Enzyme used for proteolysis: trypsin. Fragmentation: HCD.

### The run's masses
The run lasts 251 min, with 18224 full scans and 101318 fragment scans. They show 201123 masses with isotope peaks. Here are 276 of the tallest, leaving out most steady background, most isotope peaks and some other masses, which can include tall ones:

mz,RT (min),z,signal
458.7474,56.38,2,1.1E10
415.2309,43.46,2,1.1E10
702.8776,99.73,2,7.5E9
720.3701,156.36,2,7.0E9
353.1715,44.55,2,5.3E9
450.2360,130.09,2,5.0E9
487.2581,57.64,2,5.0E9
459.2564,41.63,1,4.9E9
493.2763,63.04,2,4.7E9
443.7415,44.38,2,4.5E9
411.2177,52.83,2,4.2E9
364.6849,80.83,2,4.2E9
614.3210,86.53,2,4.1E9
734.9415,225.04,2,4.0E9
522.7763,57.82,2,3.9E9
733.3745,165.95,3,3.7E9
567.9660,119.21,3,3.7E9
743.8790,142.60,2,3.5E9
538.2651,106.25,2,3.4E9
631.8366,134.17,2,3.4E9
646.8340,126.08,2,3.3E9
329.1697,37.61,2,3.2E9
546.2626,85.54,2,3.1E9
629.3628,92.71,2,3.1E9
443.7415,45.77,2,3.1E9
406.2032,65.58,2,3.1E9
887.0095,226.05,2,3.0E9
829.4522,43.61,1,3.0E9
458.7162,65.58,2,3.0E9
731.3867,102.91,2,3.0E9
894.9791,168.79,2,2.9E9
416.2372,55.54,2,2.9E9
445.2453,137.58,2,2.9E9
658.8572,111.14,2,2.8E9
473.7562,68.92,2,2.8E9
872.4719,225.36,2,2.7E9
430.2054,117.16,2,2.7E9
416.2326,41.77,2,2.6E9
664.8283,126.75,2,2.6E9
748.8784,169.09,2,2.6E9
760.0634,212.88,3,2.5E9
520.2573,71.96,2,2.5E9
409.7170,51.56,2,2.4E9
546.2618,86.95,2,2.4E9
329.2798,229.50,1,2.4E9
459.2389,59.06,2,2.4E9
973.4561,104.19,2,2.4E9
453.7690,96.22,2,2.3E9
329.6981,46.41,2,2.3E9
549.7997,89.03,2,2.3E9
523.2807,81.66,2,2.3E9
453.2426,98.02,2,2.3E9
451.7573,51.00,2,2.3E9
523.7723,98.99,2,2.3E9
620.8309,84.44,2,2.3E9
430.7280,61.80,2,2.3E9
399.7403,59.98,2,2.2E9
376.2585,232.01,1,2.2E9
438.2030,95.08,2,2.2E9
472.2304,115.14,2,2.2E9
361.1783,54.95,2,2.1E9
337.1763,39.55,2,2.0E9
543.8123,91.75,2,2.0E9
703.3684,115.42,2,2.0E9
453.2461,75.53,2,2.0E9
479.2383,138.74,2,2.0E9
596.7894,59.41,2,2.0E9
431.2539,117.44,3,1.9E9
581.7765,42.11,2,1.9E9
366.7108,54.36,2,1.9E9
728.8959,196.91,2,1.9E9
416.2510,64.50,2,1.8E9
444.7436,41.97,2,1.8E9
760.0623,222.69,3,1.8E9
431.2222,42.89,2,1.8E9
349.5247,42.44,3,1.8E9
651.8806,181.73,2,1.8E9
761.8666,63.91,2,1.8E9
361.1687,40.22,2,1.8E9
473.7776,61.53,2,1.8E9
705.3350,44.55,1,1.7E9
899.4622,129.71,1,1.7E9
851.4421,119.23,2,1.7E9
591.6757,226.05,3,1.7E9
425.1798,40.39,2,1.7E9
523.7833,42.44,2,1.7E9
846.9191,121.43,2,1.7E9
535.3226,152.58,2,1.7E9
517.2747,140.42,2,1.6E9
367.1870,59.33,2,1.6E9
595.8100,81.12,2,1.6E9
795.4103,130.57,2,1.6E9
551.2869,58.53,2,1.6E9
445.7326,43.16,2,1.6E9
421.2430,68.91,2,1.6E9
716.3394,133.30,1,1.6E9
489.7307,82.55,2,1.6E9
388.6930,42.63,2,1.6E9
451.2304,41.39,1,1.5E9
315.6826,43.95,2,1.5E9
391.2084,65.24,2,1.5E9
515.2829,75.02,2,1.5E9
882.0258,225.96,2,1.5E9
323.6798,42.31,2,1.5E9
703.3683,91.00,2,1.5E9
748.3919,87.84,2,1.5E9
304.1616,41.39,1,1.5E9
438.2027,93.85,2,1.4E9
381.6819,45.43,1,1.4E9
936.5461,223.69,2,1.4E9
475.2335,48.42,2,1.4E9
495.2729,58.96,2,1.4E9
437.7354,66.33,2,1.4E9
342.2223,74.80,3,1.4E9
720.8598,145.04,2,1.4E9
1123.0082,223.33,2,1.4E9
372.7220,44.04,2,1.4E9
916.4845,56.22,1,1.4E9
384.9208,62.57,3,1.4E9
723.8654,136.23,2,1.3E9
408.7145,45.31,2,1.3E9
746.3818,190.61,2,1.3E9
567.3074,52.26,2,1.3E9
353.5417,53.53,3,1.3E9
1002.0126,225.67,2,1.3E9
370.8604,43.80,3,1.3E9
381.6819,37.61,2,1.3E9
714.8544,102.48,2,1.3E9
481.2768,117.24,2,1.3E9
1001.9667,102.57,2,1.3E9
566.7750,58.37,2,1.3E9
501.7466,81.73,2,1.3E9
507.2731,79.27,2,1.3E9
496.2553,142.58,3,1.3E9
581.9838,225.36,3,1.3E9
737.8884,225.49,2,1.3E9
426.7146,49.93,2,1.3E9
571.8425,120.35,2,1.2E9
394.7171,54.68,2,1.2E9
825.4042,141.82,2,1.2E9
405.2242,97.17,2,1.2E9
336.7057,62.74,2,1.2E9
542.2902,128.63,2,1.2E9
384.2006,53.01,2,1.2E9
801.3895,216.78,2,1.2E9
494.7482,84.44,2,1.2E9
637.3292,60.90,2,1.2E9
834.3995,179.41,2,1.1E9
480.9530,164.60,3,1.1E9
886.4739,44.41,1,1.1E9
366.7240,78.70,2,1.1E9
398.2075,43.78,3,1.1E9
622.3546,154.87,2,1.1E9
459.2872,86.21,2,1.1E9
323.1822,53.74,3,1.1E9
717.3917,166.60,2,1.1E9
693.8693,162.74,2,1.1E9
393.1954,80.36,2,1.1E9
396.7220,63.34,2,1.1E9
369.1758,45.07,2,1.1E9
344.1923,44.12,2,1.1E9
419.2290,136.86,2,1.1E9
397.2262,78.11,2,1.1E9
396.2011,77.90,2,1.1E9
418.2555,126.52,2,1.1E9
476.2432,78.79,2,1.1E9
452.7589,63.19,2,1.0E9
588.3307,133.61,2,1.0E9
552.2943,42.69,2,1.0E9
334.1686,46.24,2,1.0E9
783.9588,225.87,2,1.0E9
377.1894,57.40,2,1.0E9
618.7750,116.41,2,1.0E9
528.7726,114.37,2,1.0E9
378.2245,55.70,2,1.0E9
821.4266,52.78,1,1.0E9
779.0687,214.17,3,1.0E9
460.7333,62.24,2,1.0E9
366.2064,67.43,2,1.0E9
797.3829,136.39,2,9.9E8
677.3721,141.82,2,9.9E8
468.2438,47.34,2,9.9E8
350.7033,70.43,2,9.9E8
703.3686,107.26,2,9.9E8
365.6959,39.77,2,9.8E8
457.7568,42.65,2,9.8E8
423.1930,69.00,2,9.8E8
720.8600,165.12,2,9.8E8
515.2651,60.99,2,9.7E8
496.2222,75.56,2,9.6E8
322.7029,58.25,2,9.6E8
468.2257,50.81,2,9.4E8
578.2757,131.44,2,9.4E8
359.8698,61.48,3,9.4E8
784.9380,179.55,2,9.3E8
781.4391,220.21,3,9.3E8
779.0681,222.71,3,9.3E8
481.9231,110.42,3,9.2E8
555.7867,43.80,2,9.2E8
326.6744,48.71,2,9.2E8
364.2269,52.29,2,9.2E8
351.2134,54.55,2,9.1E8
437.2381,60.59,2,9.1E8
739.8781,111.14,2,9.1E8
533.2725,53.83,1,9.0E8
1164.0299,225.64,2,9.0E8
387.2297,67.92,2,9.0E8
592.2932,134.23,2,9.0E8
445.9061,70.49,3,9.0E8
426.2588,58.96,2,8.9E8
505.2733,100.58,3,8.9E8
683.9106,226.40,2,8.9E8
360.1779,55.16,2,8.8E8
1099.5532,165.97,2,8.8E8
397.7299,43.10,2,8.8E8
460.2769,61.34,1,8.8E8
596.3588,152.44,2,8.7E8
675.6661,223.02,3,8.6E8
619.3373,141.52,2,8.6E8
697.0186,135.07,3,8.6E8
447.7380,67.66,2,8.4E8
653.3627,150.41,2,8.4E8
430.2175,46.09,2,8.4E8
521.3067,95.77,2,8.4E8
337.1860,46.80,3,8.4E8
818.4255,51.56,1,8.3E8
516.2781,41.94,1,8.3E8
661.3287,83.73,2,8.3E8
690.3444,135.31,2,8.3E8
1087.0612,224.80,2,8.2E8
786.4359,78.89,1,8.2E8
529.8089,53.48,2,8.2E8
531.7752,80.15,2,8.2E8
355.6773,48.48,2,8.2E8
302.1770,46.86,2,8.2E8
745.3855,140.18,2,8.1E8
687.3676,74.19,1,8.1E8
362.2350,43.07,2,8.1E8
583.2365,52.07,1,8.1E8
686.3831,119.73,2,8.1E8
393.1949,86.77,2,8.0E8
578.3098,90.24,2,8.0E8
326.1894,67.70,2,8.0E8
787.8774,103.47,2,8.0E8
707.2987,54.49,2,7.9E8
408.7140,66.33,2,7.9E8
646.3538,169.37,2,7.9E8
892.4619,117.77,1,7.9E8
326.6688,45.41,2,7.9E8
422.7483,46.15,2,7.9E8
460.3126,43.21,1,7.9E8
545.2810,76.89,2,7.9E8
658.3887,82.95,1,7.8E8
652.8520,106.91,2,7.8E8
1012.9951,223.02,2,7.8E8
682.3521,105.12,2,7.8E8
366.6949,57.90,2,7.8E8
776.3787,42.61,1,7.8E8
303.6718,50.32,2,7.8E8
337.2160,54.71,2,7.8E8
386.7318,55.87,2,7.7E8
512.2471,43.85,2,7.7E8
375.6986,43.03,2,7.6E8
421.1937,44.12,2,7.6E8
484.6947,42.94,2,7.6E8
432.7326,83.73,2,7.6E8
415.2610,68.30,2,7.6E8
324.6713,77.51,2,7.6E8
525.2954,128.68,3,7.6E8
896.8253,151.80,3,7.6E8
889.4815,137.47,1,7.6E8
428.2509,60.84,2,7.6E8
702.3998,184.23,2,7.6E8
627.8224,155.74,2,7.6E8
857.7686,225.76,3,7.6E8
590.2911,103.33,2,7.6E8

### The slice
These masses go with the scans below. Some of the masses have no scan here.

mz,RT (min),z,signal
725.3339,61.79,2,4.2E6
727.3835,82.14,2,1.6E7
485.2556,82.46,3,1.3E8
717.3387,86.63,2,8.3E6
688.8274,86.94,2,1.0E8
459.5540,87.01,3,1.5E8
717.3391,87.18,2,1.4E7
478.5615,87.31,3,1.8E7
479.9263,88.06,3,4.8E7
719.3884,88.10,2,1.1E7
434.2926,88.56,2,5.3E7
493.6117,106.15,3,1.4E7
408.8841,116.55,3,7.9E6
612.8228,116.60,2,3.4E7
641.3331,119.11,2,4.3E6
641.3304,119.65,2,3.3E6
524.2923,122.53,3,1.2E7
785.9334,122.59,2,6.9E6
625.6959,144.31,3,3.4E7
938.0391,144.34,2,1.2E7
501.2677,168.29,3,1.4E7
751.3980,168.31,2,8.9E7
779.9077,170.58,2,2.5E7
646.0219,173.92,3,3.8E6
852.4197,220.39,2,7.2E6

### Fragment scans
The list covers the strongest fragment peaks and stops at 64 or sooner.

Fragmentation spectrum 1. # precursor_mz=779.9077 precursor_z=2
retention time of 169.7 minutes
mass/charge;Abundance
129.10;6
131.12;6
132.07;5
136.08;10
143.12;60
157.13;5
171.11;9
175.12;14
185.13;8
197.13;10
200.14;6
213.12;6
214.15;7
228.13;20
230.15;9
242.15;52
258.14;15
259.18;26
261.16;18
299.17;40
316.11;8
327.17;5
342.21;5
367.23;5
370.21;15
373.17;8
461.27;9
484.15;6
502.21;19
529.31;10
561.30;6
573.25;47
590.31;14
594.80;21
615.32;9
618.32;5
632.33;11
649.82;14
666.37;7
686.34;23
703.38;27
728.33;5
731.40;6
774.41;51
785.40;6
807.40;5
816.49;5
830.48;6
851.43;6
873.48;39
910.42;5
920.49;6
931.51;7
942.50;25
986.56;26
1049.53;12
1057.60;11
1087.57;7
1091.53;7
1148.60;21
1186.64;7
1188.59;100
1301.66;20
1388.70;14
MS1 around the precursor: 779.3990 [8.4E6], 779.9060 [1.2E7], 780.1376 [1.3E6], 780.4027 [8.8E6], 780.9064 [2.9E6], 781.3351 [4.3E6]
What each peak is: y1 175.12; y5 561.30; y6 632.33; y7 703.38; y8 774.41; y9 873.48; y10 986.56; y11 1057.60; y12 1186.64; y13 1301.66; y14 1388.70; b1 171.11; b2 258.14; b3 373.17; b4 502.21; b5 573.25; b6 686.34; b7 785.40; a1 143.12; a2 230.15; int AL-CO 157.13; int AL 185.13; int VAA 242.15; int DEA 316.11
Sequence: (+57.02)-ISDEALVAAATLGDR [very likely]

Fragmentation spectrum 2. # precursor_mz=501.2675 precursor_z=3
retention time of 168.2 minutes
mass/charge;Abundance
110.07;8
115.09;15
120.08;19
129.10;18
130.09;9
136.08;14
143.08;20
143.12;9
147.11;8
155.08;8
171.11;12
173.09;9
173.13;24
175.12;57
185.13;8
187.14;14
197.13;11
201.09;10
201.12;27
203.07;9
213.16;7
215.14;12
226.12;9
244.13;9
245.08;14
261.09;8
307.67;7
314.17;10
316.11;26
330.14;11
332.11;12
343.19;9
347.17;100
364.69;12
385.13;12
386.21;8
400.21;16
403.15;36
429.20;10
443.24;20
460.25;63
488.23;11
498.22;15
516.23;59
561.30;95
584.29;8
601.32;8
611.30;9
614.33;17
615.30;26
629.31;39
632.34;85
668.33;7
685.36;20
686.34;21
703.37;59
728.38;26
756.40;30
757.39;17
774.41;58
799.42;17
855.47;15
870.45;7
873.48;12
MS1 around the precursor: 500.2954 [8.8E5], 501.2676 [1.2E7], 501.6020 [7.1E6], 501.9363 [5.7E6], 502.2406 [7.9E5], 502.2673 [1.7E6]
What each peak is: y1 175.12; y3 347.17; y4 460.25; y5 561.30; y6 632.34; y7 703.37; y8 774.41; y9 873.48; b2 215.14; b5 516.23; b6 629.31; b7 728.38; b8 799.42; b9 870.45; y3-NH3 330.14; y6-H2O 614.33; y6-H2O++ 307.67; y7-H2O 685.36; y7-NH3 686.34; y7-H2O++ 343.19; y8-H2O 756.40; y8-NH3 757.39; y9-H2O 855.47; b2-H2O 197.13; b5-H2O 498.22; b6-H2O 611.30; a2 187.14; a5 488.23; a6 601.32; int AA-CO 115.09; int AA 143.08; int VA-CO 143.12; int AT-H2O 155.08; int VA 171.11; int AT 173.09; int AL 185.13; int LV 213.16; int AAT-H2O 226.12; int AAT 244.13; int TDD 332.11; int TDDA 403.15
Sequence: ITDDALVAAATLGDR [likely]; ISDEALVAAATLGDR [long shot]
The evidence is split between these peptides.

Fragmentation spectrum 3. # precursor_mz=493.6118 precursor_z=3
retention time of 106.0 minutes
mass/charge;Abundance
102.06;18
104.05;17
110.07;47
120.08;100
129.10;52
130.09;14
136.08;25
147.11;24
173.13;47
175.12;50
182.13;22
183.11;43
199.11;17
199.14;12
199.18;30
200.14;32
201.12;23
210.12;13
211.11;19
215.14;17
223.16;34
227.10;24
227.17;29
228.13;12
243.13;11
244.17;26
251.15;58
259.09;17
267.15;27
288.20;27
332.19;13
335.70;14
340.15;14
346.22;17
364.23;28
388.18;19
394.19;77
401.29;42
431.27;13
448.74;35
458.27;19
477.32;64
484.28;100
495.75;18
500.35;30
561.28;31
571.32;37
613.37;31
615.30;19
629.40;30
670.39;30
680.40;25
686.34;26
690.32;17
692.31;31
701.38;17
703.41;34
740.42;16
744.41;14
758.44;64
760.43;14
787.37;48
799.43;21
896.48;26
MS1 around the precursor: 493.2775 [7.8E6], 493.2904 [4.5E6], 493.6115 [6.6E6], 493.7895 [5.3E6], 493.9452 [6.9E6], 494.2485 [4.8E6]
What each peak is: y1 147.11; y5 680.40; b3 388.18; b5 615.30; b6 686.34; b7 799.43; y1-H2O 129.10; y1-NH3 130.09; Imm-E 102.06; Imm-Y 136.08
Sequence: RAC(+57.02)LNAIEYLKK [very likely]

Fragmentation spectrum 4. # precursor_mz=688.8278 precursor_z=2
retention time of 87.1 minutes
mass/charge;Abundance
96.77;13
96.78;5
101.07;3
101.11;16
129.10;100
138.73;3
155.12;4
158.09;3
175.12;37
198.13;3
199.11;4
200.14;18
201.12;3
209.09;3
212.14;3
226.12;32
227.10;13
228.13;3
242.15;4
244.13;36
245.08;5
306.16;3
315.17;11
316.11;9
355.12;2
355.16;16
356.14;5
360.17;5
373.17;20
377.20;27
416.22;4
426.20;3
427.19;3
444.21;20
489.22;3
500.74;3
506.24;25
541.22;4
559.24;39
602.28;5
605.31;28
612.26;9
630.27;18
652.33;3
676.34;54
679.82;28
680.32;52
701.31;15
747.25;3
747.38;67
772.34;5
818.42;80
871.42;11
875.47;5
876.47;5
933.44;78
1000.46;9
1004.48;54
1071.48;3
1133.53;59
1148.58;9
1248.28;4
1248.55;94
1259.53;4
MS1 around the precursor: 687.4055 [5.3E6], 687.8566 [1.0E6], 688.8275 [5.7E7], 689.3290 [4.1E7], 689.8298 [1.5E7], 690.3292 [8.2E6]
What each peak is: y1 175.12; y2 306.16; y3 377.20; y4 506.24; y5 605.31; y6 676.34; y7 747.38; y8 818.42; y9 933.44; y10 1004.48; y11 1133.53; y12 1248.55; b2 244.13; b3 373.17; b4 444.21; b5 559.24; b6 630.27; b7 701.31; b8 772.34; b9 871.42; b10 1000.46; y1-NH3 158.09; y3-NH3 360.17; b2-H2O 226.12; b2-NH3 227.10; b3-H2O 355.16; b3-NH3 356.14; b4-H2O 426.20; b5-H2O 541.22; b6-H2O 612.26; a1 101.11; a6 602.28; precursor-H2O++ 679.82; precursor-NH3++ 680.32; int AAV 242.15; int DE 245.08; int DEA 316.11
Sequence: KDEADAAAVEAMR [near certain]

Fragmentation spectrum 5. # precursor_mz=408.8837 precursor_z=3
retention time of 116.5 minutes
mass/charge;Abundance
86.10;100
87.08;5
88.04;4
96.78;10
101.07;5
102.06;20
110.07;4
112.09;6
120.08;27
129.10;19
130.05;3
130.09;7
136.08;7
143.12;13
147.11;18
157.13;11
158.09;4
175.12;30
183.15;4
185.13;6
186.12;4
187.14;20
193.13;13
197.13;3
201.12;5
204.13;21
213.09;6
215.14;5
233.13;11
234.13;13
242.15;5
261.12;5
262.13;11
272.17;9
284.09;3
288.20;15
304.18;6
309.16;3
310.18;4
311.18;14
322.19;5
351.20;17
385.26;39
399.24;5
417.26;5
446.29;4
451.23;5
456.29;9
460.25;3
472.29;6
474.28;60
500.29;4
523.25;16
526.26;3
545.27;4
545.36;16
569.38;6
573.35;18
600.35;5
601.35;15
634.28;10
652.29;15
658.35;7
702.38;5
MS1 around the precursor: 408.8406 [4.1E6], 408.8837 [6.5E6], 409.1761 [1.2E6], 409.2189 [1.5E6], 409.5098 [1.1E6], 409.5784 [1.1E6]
What each peak is: y1 147.11; y2 204.13; y3 351.20; y5 523.25; y5++ 262.13; y6 652.29; b2 304.18; b3 417.26; b4 474.28; b5 573.35; y1-H2O 129.10; y1-NH3 130.09; y2-H2O 186.12; y6-H2O 634.28; y10-NH3++ 526.26; a4 446.29; a5 545.36; Imm-L/I 86.10; Imm-D 88.04; Imm-E 102.06; Imm-R-NH3 112.09; Imm-F 120.08
Sequence: RFLGVEGDFGK [near certain]

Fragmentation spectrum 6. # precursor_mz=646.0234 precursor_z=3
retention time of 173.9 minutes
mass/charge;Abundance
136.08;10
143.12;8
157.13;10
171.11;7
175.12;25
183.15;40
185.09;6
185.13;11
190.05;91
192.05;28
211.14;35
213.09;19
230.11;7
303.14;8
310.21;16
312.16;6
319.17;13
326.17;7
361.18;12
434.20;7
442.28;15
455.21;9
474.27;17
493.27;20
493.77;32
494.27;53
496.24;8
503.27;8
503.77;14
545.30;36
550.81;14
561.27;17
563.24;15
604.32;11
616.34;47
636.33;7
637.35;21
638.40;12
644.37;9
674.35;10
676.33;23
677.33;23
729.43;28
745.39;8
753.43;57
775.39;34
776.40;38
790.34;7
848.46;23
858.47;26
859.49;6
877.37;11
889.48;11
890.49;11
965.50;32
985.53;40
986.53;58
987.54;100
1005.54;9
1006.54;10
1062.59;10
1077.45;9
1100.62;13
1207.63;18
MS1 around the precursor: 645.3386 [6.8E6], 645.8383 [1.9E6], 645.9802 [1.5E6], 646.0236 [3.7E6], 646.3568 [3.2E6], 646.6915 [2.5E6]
What each peak is: y1 175.12; y3 361.18; y4 474.27; y5 545.30; y6 616.34; y7 729.43; y8 858.47; y17++ 890.49; b4 442.28; b6 638.40; b7 753.43; b9 965.50; b11 1207.63; b11++ 604.32; int PVD 312.16; int PDL 326.17; int PDLE 455.21
Sequence: RITAPVDPDLELAAIADR [near certain]

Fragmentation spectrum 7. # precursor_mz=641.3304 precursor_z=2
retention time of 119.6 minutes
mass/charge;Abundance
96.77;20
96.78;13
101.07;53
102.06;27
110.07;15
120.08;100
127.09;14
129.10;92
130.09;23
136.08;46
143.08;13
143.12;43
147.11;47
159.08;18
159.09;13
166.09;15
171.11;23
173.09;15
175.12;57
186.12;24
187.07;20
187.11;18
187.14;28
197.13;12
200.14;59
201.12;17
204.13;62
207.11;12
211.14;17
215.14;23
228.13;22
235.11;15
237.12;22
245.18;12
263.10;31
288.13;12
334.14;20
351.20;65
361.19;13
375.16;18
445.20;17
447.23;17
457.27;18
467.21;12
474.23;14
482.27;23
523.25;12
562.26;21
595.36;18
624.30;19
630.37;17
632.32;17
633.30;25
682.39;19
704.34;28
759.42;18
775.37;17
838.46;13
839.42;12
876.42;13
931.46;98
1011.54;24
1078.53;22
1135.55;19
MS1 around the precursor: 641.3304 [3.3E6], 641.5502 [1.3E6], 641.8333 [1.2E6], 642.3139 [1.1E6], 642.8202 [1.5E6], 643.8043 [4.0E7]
What each peak is: y1 147.11; y2 204.13; y3 351.20; y5 523.25; b5 630.37; b6 759.42; b8 931.46; b9 1078.53; b10 1135.55; y1-H2O 129.10; y1-NH3 130.09; y2-H2O 186.12; y2-NH3 187.11; precursor-H2O++ 632.32; Imm-E 102.06; Imm-F 120.08
Sequence: (+57.02)-RFLGVEGDFGK [toss-up]

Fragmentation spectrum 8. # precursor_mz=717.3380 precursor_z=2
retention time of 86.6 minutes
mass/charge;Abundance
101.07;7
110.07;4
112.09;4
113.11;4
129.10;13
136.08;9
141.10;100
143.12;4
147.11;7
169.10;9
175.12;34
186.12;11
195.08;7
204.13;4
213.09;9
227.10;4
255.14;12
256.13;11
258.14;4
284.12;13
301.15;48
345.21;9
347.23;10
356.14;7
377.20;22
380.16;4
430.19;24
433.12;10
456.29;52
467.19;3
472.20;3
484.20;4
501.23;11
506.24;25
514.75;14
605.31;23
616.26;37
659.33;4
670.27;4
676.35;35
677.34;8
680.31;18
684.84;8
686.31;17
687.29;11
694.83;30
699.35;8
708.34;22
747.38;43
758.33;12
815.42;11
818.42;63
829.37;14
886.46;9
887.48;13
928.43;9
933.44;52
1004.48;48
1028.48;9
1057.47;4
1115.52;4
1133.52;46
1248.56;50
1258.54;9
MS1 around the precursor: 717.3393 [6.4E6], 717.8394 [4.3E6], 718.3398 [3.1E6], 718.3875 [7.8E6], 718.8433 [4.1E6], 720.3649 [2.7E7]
Against scan 4, the neutral mass is about 57.02 Da heavier. Recurring here: scan 4's y5, y6, y7, y8, y9, y10, y11 and y12. Shifted by that mass: scan 4's b2 to 301.15, b3 to 430.19, b4 to 501.23, b5 to 616.26, b6 to 687.29.
What each peak is: y1 175.12; y3 377.20; y4 506.24; y5 605.31; y6 676.35; y7 747.38; y8 818.42; y9 933.44; y10 1004.48; y11 1133.52; y12 1248.56; b1 186.12; b2 301.15; b3 430.19; b4 501.23; b5 616.26; b6 687.29; b7 758.33; b8 829.37; b9 928.43; b10 1057.47; y6-NH3 659.33; y11-H2O 1115.52; b2-NH3 284.12; b4-NH3 484.20; b6-NH3 670.27; precursor-H2O++ 708.34; Imm-R-NH3 112.09
Sequence: (+57.02)-KDEADAAAVEAMR [likely]; K(+57.02)DEADAAAVEAMR [long shot]
Same sequence; the site is what is uncertain.

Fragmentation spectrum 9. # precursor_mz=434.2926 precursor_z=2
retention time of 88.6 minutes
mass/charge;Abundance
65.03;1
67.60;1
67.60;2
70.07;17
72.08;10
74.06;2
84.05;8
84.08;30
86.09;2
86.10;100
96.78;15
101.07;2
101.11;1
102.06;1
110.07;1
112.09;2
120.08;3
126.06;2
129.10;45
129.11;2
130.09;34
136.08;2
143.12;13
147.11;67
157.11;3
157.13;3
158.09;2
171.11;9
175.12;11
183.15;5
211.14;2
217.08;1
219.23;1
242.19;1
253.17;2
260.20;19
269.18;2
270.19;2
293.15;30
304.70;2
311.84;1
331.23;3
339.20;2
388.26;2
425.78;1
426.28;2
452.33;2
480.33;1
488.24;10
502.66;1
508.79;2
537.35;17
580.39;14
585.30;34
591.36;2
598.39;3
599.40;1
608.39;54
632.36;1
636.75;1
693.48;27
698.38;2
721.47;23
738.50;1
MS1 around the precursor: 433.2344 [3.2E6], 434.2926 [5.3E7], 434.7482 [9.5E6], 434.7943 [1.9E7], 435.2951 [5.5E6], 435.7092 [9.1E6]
What each peak is: y1 147.11; y2 260.20; y3 331.23; y4 388.26; y6 598.39; b2 270.19; b4 480.33; b5 537.35; b5++ 269.18; b6 608.39; b6++ 304.70; b7 721.47; y1-H2O 129.10; y1-NH3 130.09; y2-H2O 242.19; b2-NH3 253.17; b6-NH3 591.36; a1 129.11; a4 452.33; a6 580.39; a7 693.48; precursor-NH3++ 425.78; int LG-CO 143.12; int LG 171.11; int LP-CO 183.15; int LP 211.14; int PLGA 339.20; Imm-P 70.07; Imm-K-NH3 84.08; Imm-L/I 86.10; Imm-K 101.11; Imm-R-NH3 112.09; precursor-NH3++ 13C 426.28
Sequence: RLPLGALK [near certain]

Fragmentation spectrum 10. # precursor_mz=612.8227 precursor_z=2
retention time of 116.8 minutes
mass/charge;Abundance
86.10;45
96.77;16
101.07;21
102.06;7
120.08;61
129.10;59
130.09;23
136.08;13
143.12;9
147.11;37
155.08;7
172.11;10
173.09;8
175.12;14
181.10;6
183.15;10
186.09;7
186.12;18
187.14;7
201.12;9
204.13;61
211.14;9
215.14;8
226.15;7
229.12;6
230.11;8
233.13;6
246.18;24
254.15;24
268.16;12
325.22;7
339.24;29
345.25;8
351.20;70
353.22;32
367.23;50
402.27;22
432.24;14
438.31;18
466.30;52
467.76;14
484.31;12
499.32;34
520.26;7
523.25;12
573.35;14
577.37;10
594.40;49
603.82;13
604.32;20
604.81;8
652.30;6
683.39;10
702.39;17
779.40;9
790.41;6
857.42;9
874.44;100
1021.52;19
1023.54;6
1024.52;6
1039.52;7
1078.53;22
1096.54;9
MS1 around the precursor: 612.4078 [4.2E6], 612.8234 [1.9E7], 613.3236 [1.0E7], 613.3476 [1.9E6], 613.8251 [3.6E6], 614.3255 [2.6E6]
Same neutral mass as scan 5, in a different charge state and at about the same time. Recurring here: that scan's b5, y1, y2, y3, y5 and y6.
What each peak is: y1 147.11; y2 204.13; y3 351.20; y5 523.25; y6 652.30; b5 573.35; b6 702.39; b8 874.44; b9 1021.52; b10 1078.53; y1-H2O 129.10; y1-NH3 130.09; y2-H2O 186.12; b8-NH3 857.42; precursor-H2O++ 603.82; int VE-CO 201.12; int VE 229.12; Imm-L/I 86.10; Imm-E 102.06; Imm-F 120.08
Sequence: RFLGVEGDFGK [near certain]

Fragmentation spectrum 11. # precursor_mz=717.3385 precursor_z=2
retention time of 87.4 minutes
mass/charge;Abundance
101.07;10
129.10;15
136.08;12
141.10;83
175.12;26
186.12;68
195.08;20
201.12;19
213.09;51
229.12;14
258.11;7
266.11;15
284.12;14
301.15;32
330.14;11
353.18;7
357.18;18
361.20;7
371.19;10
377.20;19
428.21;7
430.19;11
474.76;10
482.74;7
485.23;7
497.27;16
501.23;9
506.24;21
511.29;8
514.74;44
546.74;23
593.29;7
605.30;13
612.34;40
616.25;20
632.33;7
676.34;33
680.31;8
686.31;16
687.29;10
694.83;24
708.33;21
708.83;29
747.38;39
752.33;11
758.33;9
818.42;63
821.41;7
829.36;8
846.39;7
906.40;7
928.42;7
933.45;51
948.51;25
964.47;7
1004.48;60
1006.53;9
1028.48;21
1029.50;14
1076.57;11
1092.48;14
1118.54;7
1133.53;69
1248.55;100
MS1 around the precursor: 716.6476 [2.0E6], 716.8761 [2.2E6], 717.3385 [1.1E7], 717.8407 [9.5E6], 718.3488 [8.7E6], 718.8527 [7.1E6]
Against scan 4, the neutral mass is about 57.02 Da heavier. The peaks in common include scan 4's y5, y6, y7, y8, y9, y10, y11 and y12. Moved by the same mass: that scan's b2 to 301.15, b3 to 430.19, b4 to 501.23, b5 to 616.25, b6 to 687.29.
What each peak is: y1 175.12; y3 377.20; y4 506.24; y5 605.30; y6 676.34; y7 747.38; y8 818.42; y9 933.45; y10 1004.48; y11 1133.53; y12 1248.55; b1 186.12; b2 301.15; b3 430.19; b4 501.23; b5 616.25; b6 687.29; b7 758.33; b8 829.36; b2-NH3 284.12; precursor-H2O++ 708.33; precursor-NH3++ 708.83; int VE-CO 201.12; int VE 229.12; int ADA 258.11; int AAVE 371.19
Sequence: (+57.02)-KDEADAAAVEAMR [toss-up]; K(+57.02)DEADAAAVEAMR [long shot]
Same sequence; the site is what is uncertain.

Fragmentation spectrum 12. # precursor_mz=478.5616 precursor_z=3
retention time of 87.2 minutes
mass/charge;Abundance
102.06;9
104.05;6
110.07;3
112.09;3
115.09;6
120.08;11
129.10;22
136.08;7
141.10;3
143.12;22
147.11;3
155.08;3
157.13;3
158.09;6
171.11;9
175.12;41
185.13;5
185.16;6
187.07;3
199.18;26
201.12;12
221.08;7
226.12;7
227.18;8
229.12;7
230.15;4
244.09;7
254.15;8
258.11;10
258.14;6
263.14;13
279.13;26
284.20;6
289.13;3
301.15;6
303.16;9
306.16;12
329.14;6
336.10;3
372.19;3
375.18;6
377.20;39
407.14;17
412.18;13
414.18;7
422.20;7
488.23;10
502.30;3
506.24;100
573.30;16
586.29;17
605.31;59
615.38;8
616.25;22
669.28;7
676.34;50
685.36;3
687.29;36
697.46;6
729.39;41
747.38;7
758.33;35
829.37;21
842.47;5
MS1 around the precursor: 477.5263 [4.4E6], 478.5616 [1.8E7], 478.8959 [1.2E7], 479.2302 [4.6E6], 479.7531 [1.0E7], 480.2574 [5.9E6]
What each peak is: y1 175.12; y2 306.16; y3 377.20; y4 506.24; y5 605.31; y5++ 303.16; y6 676.34; y7 747.38; b2 301.15; b5 616.25; b6 687.29; b7 758.33; b8 829.37; y1-NH3 158.09; y2-NH3 289.13; y4-H2O 488.23; b3-H2O 412.18; b6-H2O 669.28; int AV-CO 143.12; int AV 171.11; int AD 187.07; int VE-CO 201.12; int VE 229.12; int ADA 258.11; int ADAA 329.14; Imm-E 102.06; Imm-M 104.05; Imm-R-NH3 112.09
Sequence: KD(+57.02)EADAAAVEAMR [toss-up]; KDE(+57.02)ADAAAVEAMR [long shot]; (+57.02)-KDEADAAAVEAMR [long shot]
Same sequence; the site is what is uncertain.

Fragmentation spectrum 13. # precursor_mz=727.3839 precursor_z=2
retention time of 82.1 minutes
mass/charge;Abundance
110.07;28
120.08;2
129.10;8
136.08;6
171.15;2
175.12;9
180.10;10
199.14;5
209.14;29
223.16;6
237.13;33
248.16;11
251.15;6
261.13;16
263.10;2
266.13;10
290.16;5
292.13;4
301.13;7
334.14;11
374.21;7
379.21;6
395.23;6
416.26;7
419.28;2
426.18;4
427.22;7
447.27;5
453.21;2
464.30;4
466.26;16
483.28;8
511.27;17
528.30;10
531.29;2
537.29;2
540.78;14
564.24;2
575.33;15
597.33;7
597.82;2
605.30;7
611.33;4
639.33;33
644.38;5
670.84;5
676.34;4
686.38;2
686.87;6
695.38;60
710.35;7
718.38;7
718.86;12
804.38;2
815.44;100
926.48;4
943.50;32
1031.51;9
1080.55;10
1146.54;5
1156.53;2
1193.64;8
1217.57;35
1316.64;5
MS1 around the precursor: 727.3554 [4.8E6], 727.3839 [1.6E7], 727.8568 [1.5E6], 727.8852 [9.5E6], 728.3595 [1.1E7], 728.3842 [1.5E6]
What each peak is: y1 175.12; y6 605.30; y7 718.38; y8 815.44; y9 943.50; y10 1080.55; y10++ 540.78; y11 1193.64; y11++ 597.33; y12++ 670.84; b2 261.13; b3 374.21; b4 511.27; b5 639.33; b4-CH4SO 447.27; b5-CH4SO 575.33; a4 483.28; a5 611.33; precursor-CH4SO++ 695.38; precursor-NH3++ 718.86; int IH-CO 223.16; int IH 251.15; int HQ 266.13; int IHQ 379.21; Imm-H 110.07
Sequence: IM(+15.99)IHQPLGGTSQR [near certain]

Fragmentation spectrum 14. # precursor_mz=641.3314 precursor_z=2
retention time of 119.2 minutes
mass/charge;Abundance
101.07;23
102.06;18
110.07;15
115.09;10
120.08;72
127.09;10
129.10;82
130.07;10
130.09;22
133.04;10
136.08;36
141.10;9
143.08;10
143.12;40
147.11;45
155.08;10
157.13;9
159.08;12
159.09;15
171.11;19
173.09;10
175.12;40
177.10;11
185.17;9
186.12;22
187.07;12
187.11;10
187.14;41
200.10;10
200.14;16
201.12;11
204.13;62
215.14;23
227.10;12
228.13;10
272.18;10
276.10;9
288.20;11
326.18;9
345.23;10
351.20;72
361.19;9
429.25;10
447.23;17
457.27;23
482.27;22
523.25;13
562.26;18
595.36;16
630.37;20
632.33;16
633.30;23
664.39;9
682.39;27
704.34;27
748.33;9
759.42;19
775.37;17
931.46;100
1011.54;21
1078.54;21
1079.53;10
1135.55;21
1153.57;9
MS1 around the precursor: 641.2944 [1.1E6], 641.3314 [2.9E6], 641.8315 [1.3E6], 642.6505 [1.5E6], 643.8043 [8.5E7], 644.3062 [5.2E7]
Relative to scan 10, the neutral mass is about 57.02 Da heavier. The peaks in common include scan 10's y1, y2, y3 and y5. Shifted by that mass: that scan's b5 to 630.37, b6 to 759.42, b8 to 931.46, b9 to 1078.54, b10 to 1135.55.
What each peak is: y1 147.11; y2 204.13; y3 351.20; y5 523.25; b5 630.37; b6 759.42; b8 931.46; b9 1078.54; b10 1135.55; y1-H2O 129.10; y1-NH3 130.09; y2-H2O 186.12; y2-NH3 187.11; precursor-H2O++ 632.33; Imm-E 102.06; Imm-F 120.08
Sequence: (+57.02)-RFLGVEGDFGK [toss-up]

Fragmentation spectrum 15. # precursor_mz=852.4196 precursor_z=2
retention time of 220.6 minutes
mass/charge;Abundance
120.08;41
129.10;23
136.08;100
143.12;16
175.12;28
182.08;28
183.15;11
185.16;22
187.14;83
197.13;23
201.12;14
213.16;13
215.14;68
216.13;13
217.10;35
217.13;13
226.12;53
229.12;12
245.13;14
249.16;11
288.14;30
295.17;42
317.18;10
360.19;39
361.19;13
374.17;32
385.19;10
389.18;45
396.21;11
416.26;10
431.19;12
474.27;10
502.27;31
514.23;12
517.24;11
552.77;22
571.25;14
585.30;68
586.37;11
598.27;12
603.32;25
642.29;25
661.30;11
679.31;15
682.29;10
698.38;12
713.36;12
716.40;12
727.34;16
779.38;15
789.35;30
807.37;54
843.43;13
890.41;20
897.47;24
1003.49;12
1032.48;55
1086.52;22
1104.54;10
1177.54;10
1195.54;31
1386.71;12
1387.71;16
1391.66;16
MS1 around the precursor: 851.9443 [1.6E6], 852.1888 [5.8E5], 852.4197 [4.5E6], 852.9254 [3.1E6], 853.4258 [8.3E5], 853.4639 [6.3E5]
What each peak is: y1 182.08; y2 295.17; y3 396.21; y7 897.47; b6 679.31; b8 807.37; b10 1032.48; b11 1195.54; b2-H2O 217.10; b3-H2O 288.14; b4-H2O 385.19; b6-H2O 661.30; b8-H2O 789.35; b11-H2O 1177.54; b13-H2O 1391.66; a8 779.38; int GAP 226.12; int PFE 374.17; int PQY 389.18; int PFEG 431.19; int PQYI 502.27; int PQYIT 603.32; Imm-F 120.08; Imm-Y 136.08
Sequence: FSAPFEGAPQYITLY [near certain]

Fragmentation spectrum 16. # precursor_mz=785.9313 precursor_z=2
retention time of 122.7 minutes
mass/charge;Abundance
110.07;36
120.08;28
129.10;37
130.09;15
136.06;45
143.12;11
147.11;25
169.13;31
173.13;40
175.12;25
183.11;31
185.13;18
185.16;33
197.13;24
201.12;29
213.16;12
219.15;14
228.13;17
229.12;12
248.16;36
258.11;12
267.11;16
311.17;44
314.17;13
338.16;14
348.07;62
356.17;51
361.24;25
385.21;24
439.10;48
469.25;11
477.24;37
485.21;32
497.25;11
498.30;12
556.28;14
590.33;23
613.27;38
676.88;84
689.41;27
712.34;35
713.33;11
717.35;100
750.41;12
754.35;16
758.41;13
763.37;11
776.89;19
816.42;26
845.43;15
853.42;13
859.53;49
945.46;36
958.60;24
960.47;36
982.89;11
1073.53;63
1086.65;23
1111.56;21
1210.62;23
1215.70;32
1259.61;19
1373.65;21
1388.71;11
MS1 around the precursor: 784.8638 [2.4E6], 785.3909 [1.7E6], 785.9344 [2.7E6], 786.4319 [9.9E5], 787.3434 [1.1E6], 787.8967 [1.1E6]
What each peak is: y1 147.11; y2 248.16; y3 361.24; y9 859.53; y10 958.60; y11 1086.65; y12 1215.70; y13++ 676.88; y14++ 750.41; b3 356.17; b4 485.21; b5 613.27; b6 712.34; b11 1111.56; b11++ 556.28; b12 1210.62; y1-H2O 129.10; y1-NH3 130.09; b3-H2O 338.16; int GAV 228.13; Imm-H 110.07; Imm-F 120.08
Sequence: AFHEQVGITGAVLTK [near certain]

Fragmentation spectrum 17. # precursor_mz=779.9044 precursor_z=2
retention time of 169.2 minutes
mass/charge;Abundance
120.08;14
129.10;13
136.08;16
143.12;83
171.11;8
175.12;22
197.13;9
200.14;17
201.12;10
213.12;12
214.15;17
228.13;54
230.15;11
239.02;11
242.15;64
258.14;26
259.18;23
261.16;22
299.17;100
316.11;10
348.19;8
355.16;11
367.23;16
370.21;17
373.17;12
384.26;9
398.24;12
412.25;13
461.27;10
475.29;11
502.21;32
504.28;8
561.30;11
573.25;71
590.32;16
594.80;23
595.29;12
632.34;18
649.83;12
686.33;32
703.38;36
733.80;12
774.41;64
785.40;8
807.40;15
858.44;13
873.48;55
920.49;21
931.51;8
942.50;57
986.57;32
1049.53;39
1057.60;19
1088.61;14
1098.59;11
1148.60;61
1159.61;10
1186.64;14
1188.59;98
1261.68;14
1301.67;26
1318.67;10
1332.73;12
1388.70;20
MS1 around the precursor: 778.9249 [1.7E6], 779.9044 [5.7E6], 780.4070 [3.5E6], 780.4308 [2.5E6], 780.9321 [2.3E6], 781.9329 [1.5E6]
The same precursor as scan 1. The peaks in common include that scan's y7, y8, y9, y10, y11, y12, y13 and y14.
What each peak is: y1 175.12; y5 561.30; y6 632.34; y7 703.38; y8 774.41; y9 873.48; y10 986.57; y11 1057.60; y12 1186.64; y13 1301.67; y14 1388.70; b1 171.11; b2 258.14; b3 373.17; b4 502.21; b5 573.25; b6 686.33; b7 785.40; b3-H2O 355.16; a1 143.12; a2 230.15; int VAA 242.15; int DEA 316.11
Sequence: (+57.02)-ISDEALVAAATLGDR [very likely]

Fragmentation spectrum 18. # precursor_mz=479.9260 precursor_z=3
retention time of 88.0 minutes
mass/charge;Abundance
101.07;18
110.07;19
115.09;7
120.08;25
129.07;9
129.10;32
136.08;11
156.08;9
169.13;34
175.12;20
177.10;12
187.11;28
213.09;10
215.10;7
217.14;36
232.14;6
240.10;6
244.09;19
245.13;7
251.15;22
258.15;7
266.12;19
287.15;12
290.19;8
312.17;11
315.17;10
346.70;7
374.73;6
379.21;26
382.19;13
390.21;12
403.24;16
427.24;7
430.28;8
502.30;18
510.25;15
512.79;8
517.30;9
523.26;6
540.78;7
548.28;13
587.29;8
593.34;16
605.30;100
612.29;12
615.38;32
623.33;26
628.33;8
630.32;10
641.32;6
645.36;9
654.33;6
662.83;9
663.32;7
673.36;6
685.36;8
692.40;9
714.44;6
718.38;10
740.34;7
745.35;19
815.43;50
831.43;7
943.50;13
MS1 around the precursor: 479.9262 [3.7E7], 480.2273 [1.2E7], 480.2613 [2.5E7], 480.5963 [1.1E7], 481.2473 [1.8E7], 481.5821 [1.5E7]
Compared with scan 13, this peptide measures about 16.00 Da lighter. Recurring here: scan 13's y1, y6, y7, y8, y9 and y10++. Moved by the same mass, divided by the ion's charge: scan 13's b2 to 245.13, b5 to 623.33, y12++ to 662.83.
What each peak is: y1 175.12; y3 390.21; y5 548.28; y6 605.30; y7 718.38; y8 815.43; y9 943.50; y10++ 540.78; y12++ 662.83; b2 245.13; b5 623.33; b5++ 312.17; y6-H2O 587.29; y12-NH3++ 654.33; a2 217.14; int IHQ 379.21; int MIH 382.19; int MIHQ 510.25; Imm-Q 101.07; Imm-H 110.07
Sequence: IMIHQPLGGTSQR [near certain]

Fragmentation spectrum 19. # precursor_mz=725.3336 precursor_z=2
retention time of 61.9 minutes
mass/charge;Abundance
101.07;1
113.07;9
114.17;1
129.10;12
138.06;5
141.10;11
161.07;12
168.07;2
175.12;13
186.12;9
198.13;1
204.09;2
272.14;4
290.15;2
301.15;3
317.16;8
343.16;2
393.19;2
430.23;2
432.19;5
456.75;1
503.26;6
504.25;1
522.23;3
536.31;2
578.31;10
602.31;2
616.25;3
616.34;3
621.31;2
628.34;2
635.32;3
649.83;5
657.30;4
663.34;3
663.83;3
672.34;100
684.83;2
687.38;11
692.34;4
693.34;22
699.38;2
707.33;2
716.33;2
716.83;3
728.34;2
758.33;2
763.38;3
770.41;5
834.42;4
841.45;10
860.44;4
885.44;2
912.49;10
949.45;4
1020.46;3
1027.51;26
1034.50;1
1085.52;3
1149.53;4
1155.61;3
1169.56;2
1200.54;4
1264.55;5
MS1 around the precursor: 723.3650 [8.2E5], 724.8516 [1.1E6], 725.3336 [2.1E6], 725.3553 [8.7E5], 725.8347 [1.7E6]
What each peak is: y1 175.12; y3 393.19; y4 522.23; y5 621.31; y6 692.34; y7 763.38; y8 834.42; y9 949.45; y10 1020.46; y11 1149.53; y12 1264.55; b1 186.12; b2 301.15; b5 616.25; b7 758.33; y6-CH4SO 628.34; y7-CH4SO 699.38; y8-CH4SO 770.41; y11-CH4SO 1085.52; precursor-CH4SO++ 693.34; precursor-H2O++ 716.33; precursor-NH3++ 716.83
Sequence: (+57.02)-KDEADAAAVEAM(+15.99)R [likely]; K(+57.02)DEADAAAVEAM(+15.99)R [long shot]
Same sequence; the site is what is uncertain.

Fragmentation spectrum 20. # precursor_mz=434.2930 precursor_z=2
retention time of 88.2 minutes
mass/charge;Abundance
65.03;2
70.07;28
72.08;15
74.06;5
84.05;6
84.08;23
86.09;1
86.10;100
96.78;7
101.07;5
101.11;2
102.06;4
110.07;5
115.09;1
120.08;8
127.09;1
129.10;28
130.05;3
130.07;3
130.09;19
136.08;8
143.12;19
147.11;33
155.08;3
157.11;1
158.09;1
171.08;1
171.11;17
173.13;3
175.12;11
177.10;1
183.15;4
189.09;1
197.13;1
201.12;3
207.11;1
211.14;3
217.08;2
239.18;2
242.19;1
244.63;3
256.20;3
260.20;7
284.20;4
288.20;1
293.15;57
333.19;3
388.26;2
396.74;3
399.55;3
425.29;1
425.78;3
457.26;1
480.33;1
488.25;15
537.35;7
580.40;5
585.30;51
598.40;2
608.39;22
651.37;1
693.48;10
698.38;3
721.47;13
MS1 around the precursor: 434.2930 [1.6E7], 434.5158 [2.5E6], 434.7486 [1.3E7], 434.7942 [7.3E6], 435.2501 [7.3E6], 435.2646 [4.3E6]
Same precursor as scan 9 and at about the same time. Shared peaks include that scan's b4, b5, b6, b7, y1, y2, y4 and y6.
What each peak is: y1 147.11; y2 260.20; y4 388.26; y6 598.40; b4 480.33; b5 537.35; b6 608.39; b7 721.47; y1-H2O 129.10; y1-NH3 130.09; y2-H2O 242.19; a6 580.40; a7 693.48; precursor-H2O++ 425.29; precursor-NH3++ 425.78; Imm-P 70.07; Imm-K-NH3 84.08; Imm-L/I 86.10; Imm-K 101.11
Sequence: RLPLGALK [very likely]

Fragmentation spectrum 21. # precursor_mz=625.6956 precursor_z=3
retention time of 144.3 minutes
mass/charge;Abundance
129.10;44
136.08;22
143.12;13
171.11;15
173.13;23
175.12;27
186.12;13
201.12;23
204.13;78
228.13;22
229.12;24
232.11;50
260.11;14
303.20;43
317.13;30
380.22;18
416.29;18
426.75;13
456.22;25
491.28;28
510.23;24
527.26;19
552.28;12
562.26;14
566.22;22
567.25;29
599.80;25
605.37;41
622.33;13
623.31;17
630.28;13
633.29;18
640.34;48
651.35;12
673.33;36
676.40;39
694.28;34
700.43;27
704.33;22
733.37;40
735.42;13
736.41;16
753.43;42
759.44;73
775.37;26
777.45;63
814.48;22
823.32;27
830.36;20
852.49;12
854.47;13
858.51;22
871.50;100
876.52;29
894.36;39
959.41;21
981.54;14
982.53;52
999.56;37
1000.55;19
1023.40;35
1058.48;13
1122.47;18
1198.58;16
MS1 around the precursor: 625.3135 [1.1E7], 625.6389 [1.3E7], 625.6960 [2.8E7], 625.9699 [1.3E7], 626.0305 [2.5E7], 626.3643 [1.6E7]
What each peak is: y2 204.13; y3 303.20; y4 416.29; y7 700.43; y8 814.48; y9 871.50; y10 999.56; b5 605.37; b6 676.40; b7 777.45; b8 876.52; y1-H2O 129.10; y2-H2O 186.12; y9-NH3 854.47; y10-NH3 982.53; b7-H2O 759.44; b7-H2O++ 380.22; b8-H2O 858.51; Imm-Y 136.08
Sequence: K(+14.02)LSYVATVQGNGNLLVGK [very likely]

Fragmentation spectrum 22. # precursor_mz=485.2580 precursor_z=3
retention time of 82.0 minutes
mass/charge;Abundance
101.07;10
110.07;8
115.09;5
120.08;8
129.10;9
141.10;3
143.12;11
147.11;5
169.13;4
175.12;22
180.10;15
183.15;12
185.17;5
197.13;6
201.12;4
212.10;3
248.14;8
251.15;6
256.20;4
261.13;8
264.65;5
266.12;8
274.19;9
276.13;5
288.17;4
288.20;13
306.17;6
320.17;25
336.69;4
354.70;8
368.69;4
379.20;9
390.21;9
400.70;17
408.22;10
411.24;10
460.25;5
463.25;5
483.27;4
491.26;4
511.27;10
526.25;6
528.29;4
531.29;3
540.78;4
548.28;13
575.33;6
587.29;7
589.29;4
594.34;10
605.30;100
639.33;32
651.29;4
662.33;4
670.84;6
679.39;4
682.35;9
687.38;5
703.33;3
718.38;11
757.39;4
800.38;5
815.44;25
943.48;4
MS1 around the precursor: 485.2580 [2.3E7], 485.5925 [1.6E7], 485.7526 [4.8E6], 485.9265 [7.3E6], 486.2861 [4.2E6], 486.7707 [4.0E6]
Same neutral mass as scan 13, in a different charge state and at about the same time. The peaks in common include that scan's b5, y1, y6, y7, y8, y9, y10++ and y12++.
What each peak is: y1 175.12; y3 390.21; y4 491.26; y5 548.28; y6 605.30; y7 718.38; y8 815.44; y8++ 408.22; y9 943.48; y10++ 540.78; y12++ 670.84; b2 261.13; b4 511.27; b5 639.33; b5++ 320.17; b6++ 368.69; y6-H2O 587.29; y9-H2O++ 463.25; b2-CH4SO 197.13; b5-CH4SO 575.33; a4 483.27; int IH 251.15; int HQ 266.12; int M(+15.99)IHQ 526.25; Imm-Q 101.07; Imm-H 110.07
Sequence: IM(+15.99)IHQPLGGTSQR [near certain]

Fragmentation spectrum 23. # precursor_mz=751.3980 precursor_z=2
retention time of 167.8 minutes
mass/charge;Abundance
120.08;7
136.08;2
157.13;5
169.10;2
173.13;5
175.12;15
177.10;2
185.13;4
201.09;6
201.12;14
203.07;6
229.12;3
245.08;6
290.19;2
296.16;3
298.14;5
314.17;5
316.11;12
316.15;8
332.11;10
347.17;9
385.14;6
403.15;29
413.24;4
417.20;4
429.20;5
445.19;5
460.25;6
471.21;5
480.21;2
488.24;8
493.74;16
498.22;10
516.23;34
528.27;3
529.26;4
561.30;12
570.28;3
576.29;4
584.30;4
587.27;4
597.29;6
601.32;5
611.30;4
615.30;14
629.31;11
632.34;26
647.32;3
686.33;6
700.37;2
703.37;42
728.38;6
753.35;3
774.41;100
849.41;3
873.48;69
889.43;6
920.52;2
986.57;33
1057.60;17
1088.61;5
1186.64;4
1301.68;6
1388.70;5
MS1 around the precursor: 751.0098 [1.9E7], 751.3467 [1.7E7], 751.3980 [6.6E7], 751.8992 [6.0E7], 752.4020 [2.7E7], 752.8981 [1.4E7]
Relative to scan 17, this peptide measures about 57.01 Da lighter. Recurring here: that scan's y6, y7, y8, y9, y11, y12, y13 and y14. Shifted by that mass: that scan's b3 to 316.15, b4 to 445.19, b5 to 516.23, b6 to 629.31, b7 to 728.38.
What each peak is: y1 175.12; y3 347.17; y4 460.25; y5 561.30; y6 632.34; y7 703.37; y8 774.41; y9 873.48; y11 1057.60; y12 1186.64; y13 1301.68; y14 1388.70; b2 201.12; b3 316.15; b4 445.19; b5 516.23; b6 629.31; b7 728.38; b3-H2O 298.14; b5-H2O 498.22; b6-H2O 611.30; a2 173.13; a4 417.20; a5 488.24; a6 601.32; int AL-CO 157.13; int AL 185.13; int EA 201.09; int SD 203.07; int DE 245.08; int EAL-H2O 296.16; int EAL 314.17; int DEA 316.11; int SDE 332.11; int SDEA 403.15; int EALV 413.24; int DEAL 429.20
Sequence: ISDEALVAAATLGDR [near certain]

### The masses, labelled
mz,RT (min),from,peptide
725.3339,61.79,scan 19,(+57.02)-KDEADAAAVEAM(+15.99)R (site uncertain)
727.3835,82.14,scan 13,IM(+15.99)IHQPLGGTSQR
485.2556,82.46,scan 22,IM(+15.99)IHQPLGGTSQR
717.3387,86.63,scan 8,(+57.02)-KDEADAAAVEAMR (site uncertain)
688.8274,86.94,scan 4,KDEADAAAVEAMR
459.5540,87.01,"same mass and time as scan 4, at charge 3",KDEADAAAVEAMR
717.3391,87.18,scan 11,(+57.02)-KDEADAAAVEAMR (site uncertain)
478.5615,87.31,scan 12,KD(+57.02)EADAAAVEAMR (only a guess)
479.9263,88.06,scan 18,IMIHQPLGGTSQR
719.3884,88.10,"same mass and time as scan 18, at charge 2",IMIHQPLGGTSQR
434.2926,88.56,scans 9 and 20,RLPLGALK
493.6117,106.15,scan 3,RAC(+57.02)LNAIEYLKK
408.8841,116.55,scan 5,RFLGVEGDFGK
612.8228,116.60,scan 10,RFLGVEGDFGK
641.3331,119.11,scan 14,(+57.02)-RFLGVEGDFGK (uncertain)
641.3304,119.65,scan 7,(+57.02)-RFLGVEGDFGK (only a guess)
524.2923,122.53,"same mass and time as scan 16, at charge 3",AFHEQVGITGAVLTK
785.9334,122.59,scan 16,AFHEQVGITGAVLTK
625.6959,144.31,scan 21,K(+14.02)LSYVATVQGNGNLLVGK
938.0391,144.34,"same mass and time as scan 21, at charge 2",K(+14.02)LSYVATVQGNGNLLVGK
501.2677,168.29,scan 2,ITDDALVAAATLGDR (uncertain)
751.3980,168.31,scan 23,ISDEALVAAATLGDR
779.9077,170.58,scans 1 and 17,(+57.02)-ISDEALVAAATLGDR
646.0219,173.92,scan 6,RITAPVDPDLELAAIADR
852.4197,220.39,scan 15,FSAPFEGAPQYITLY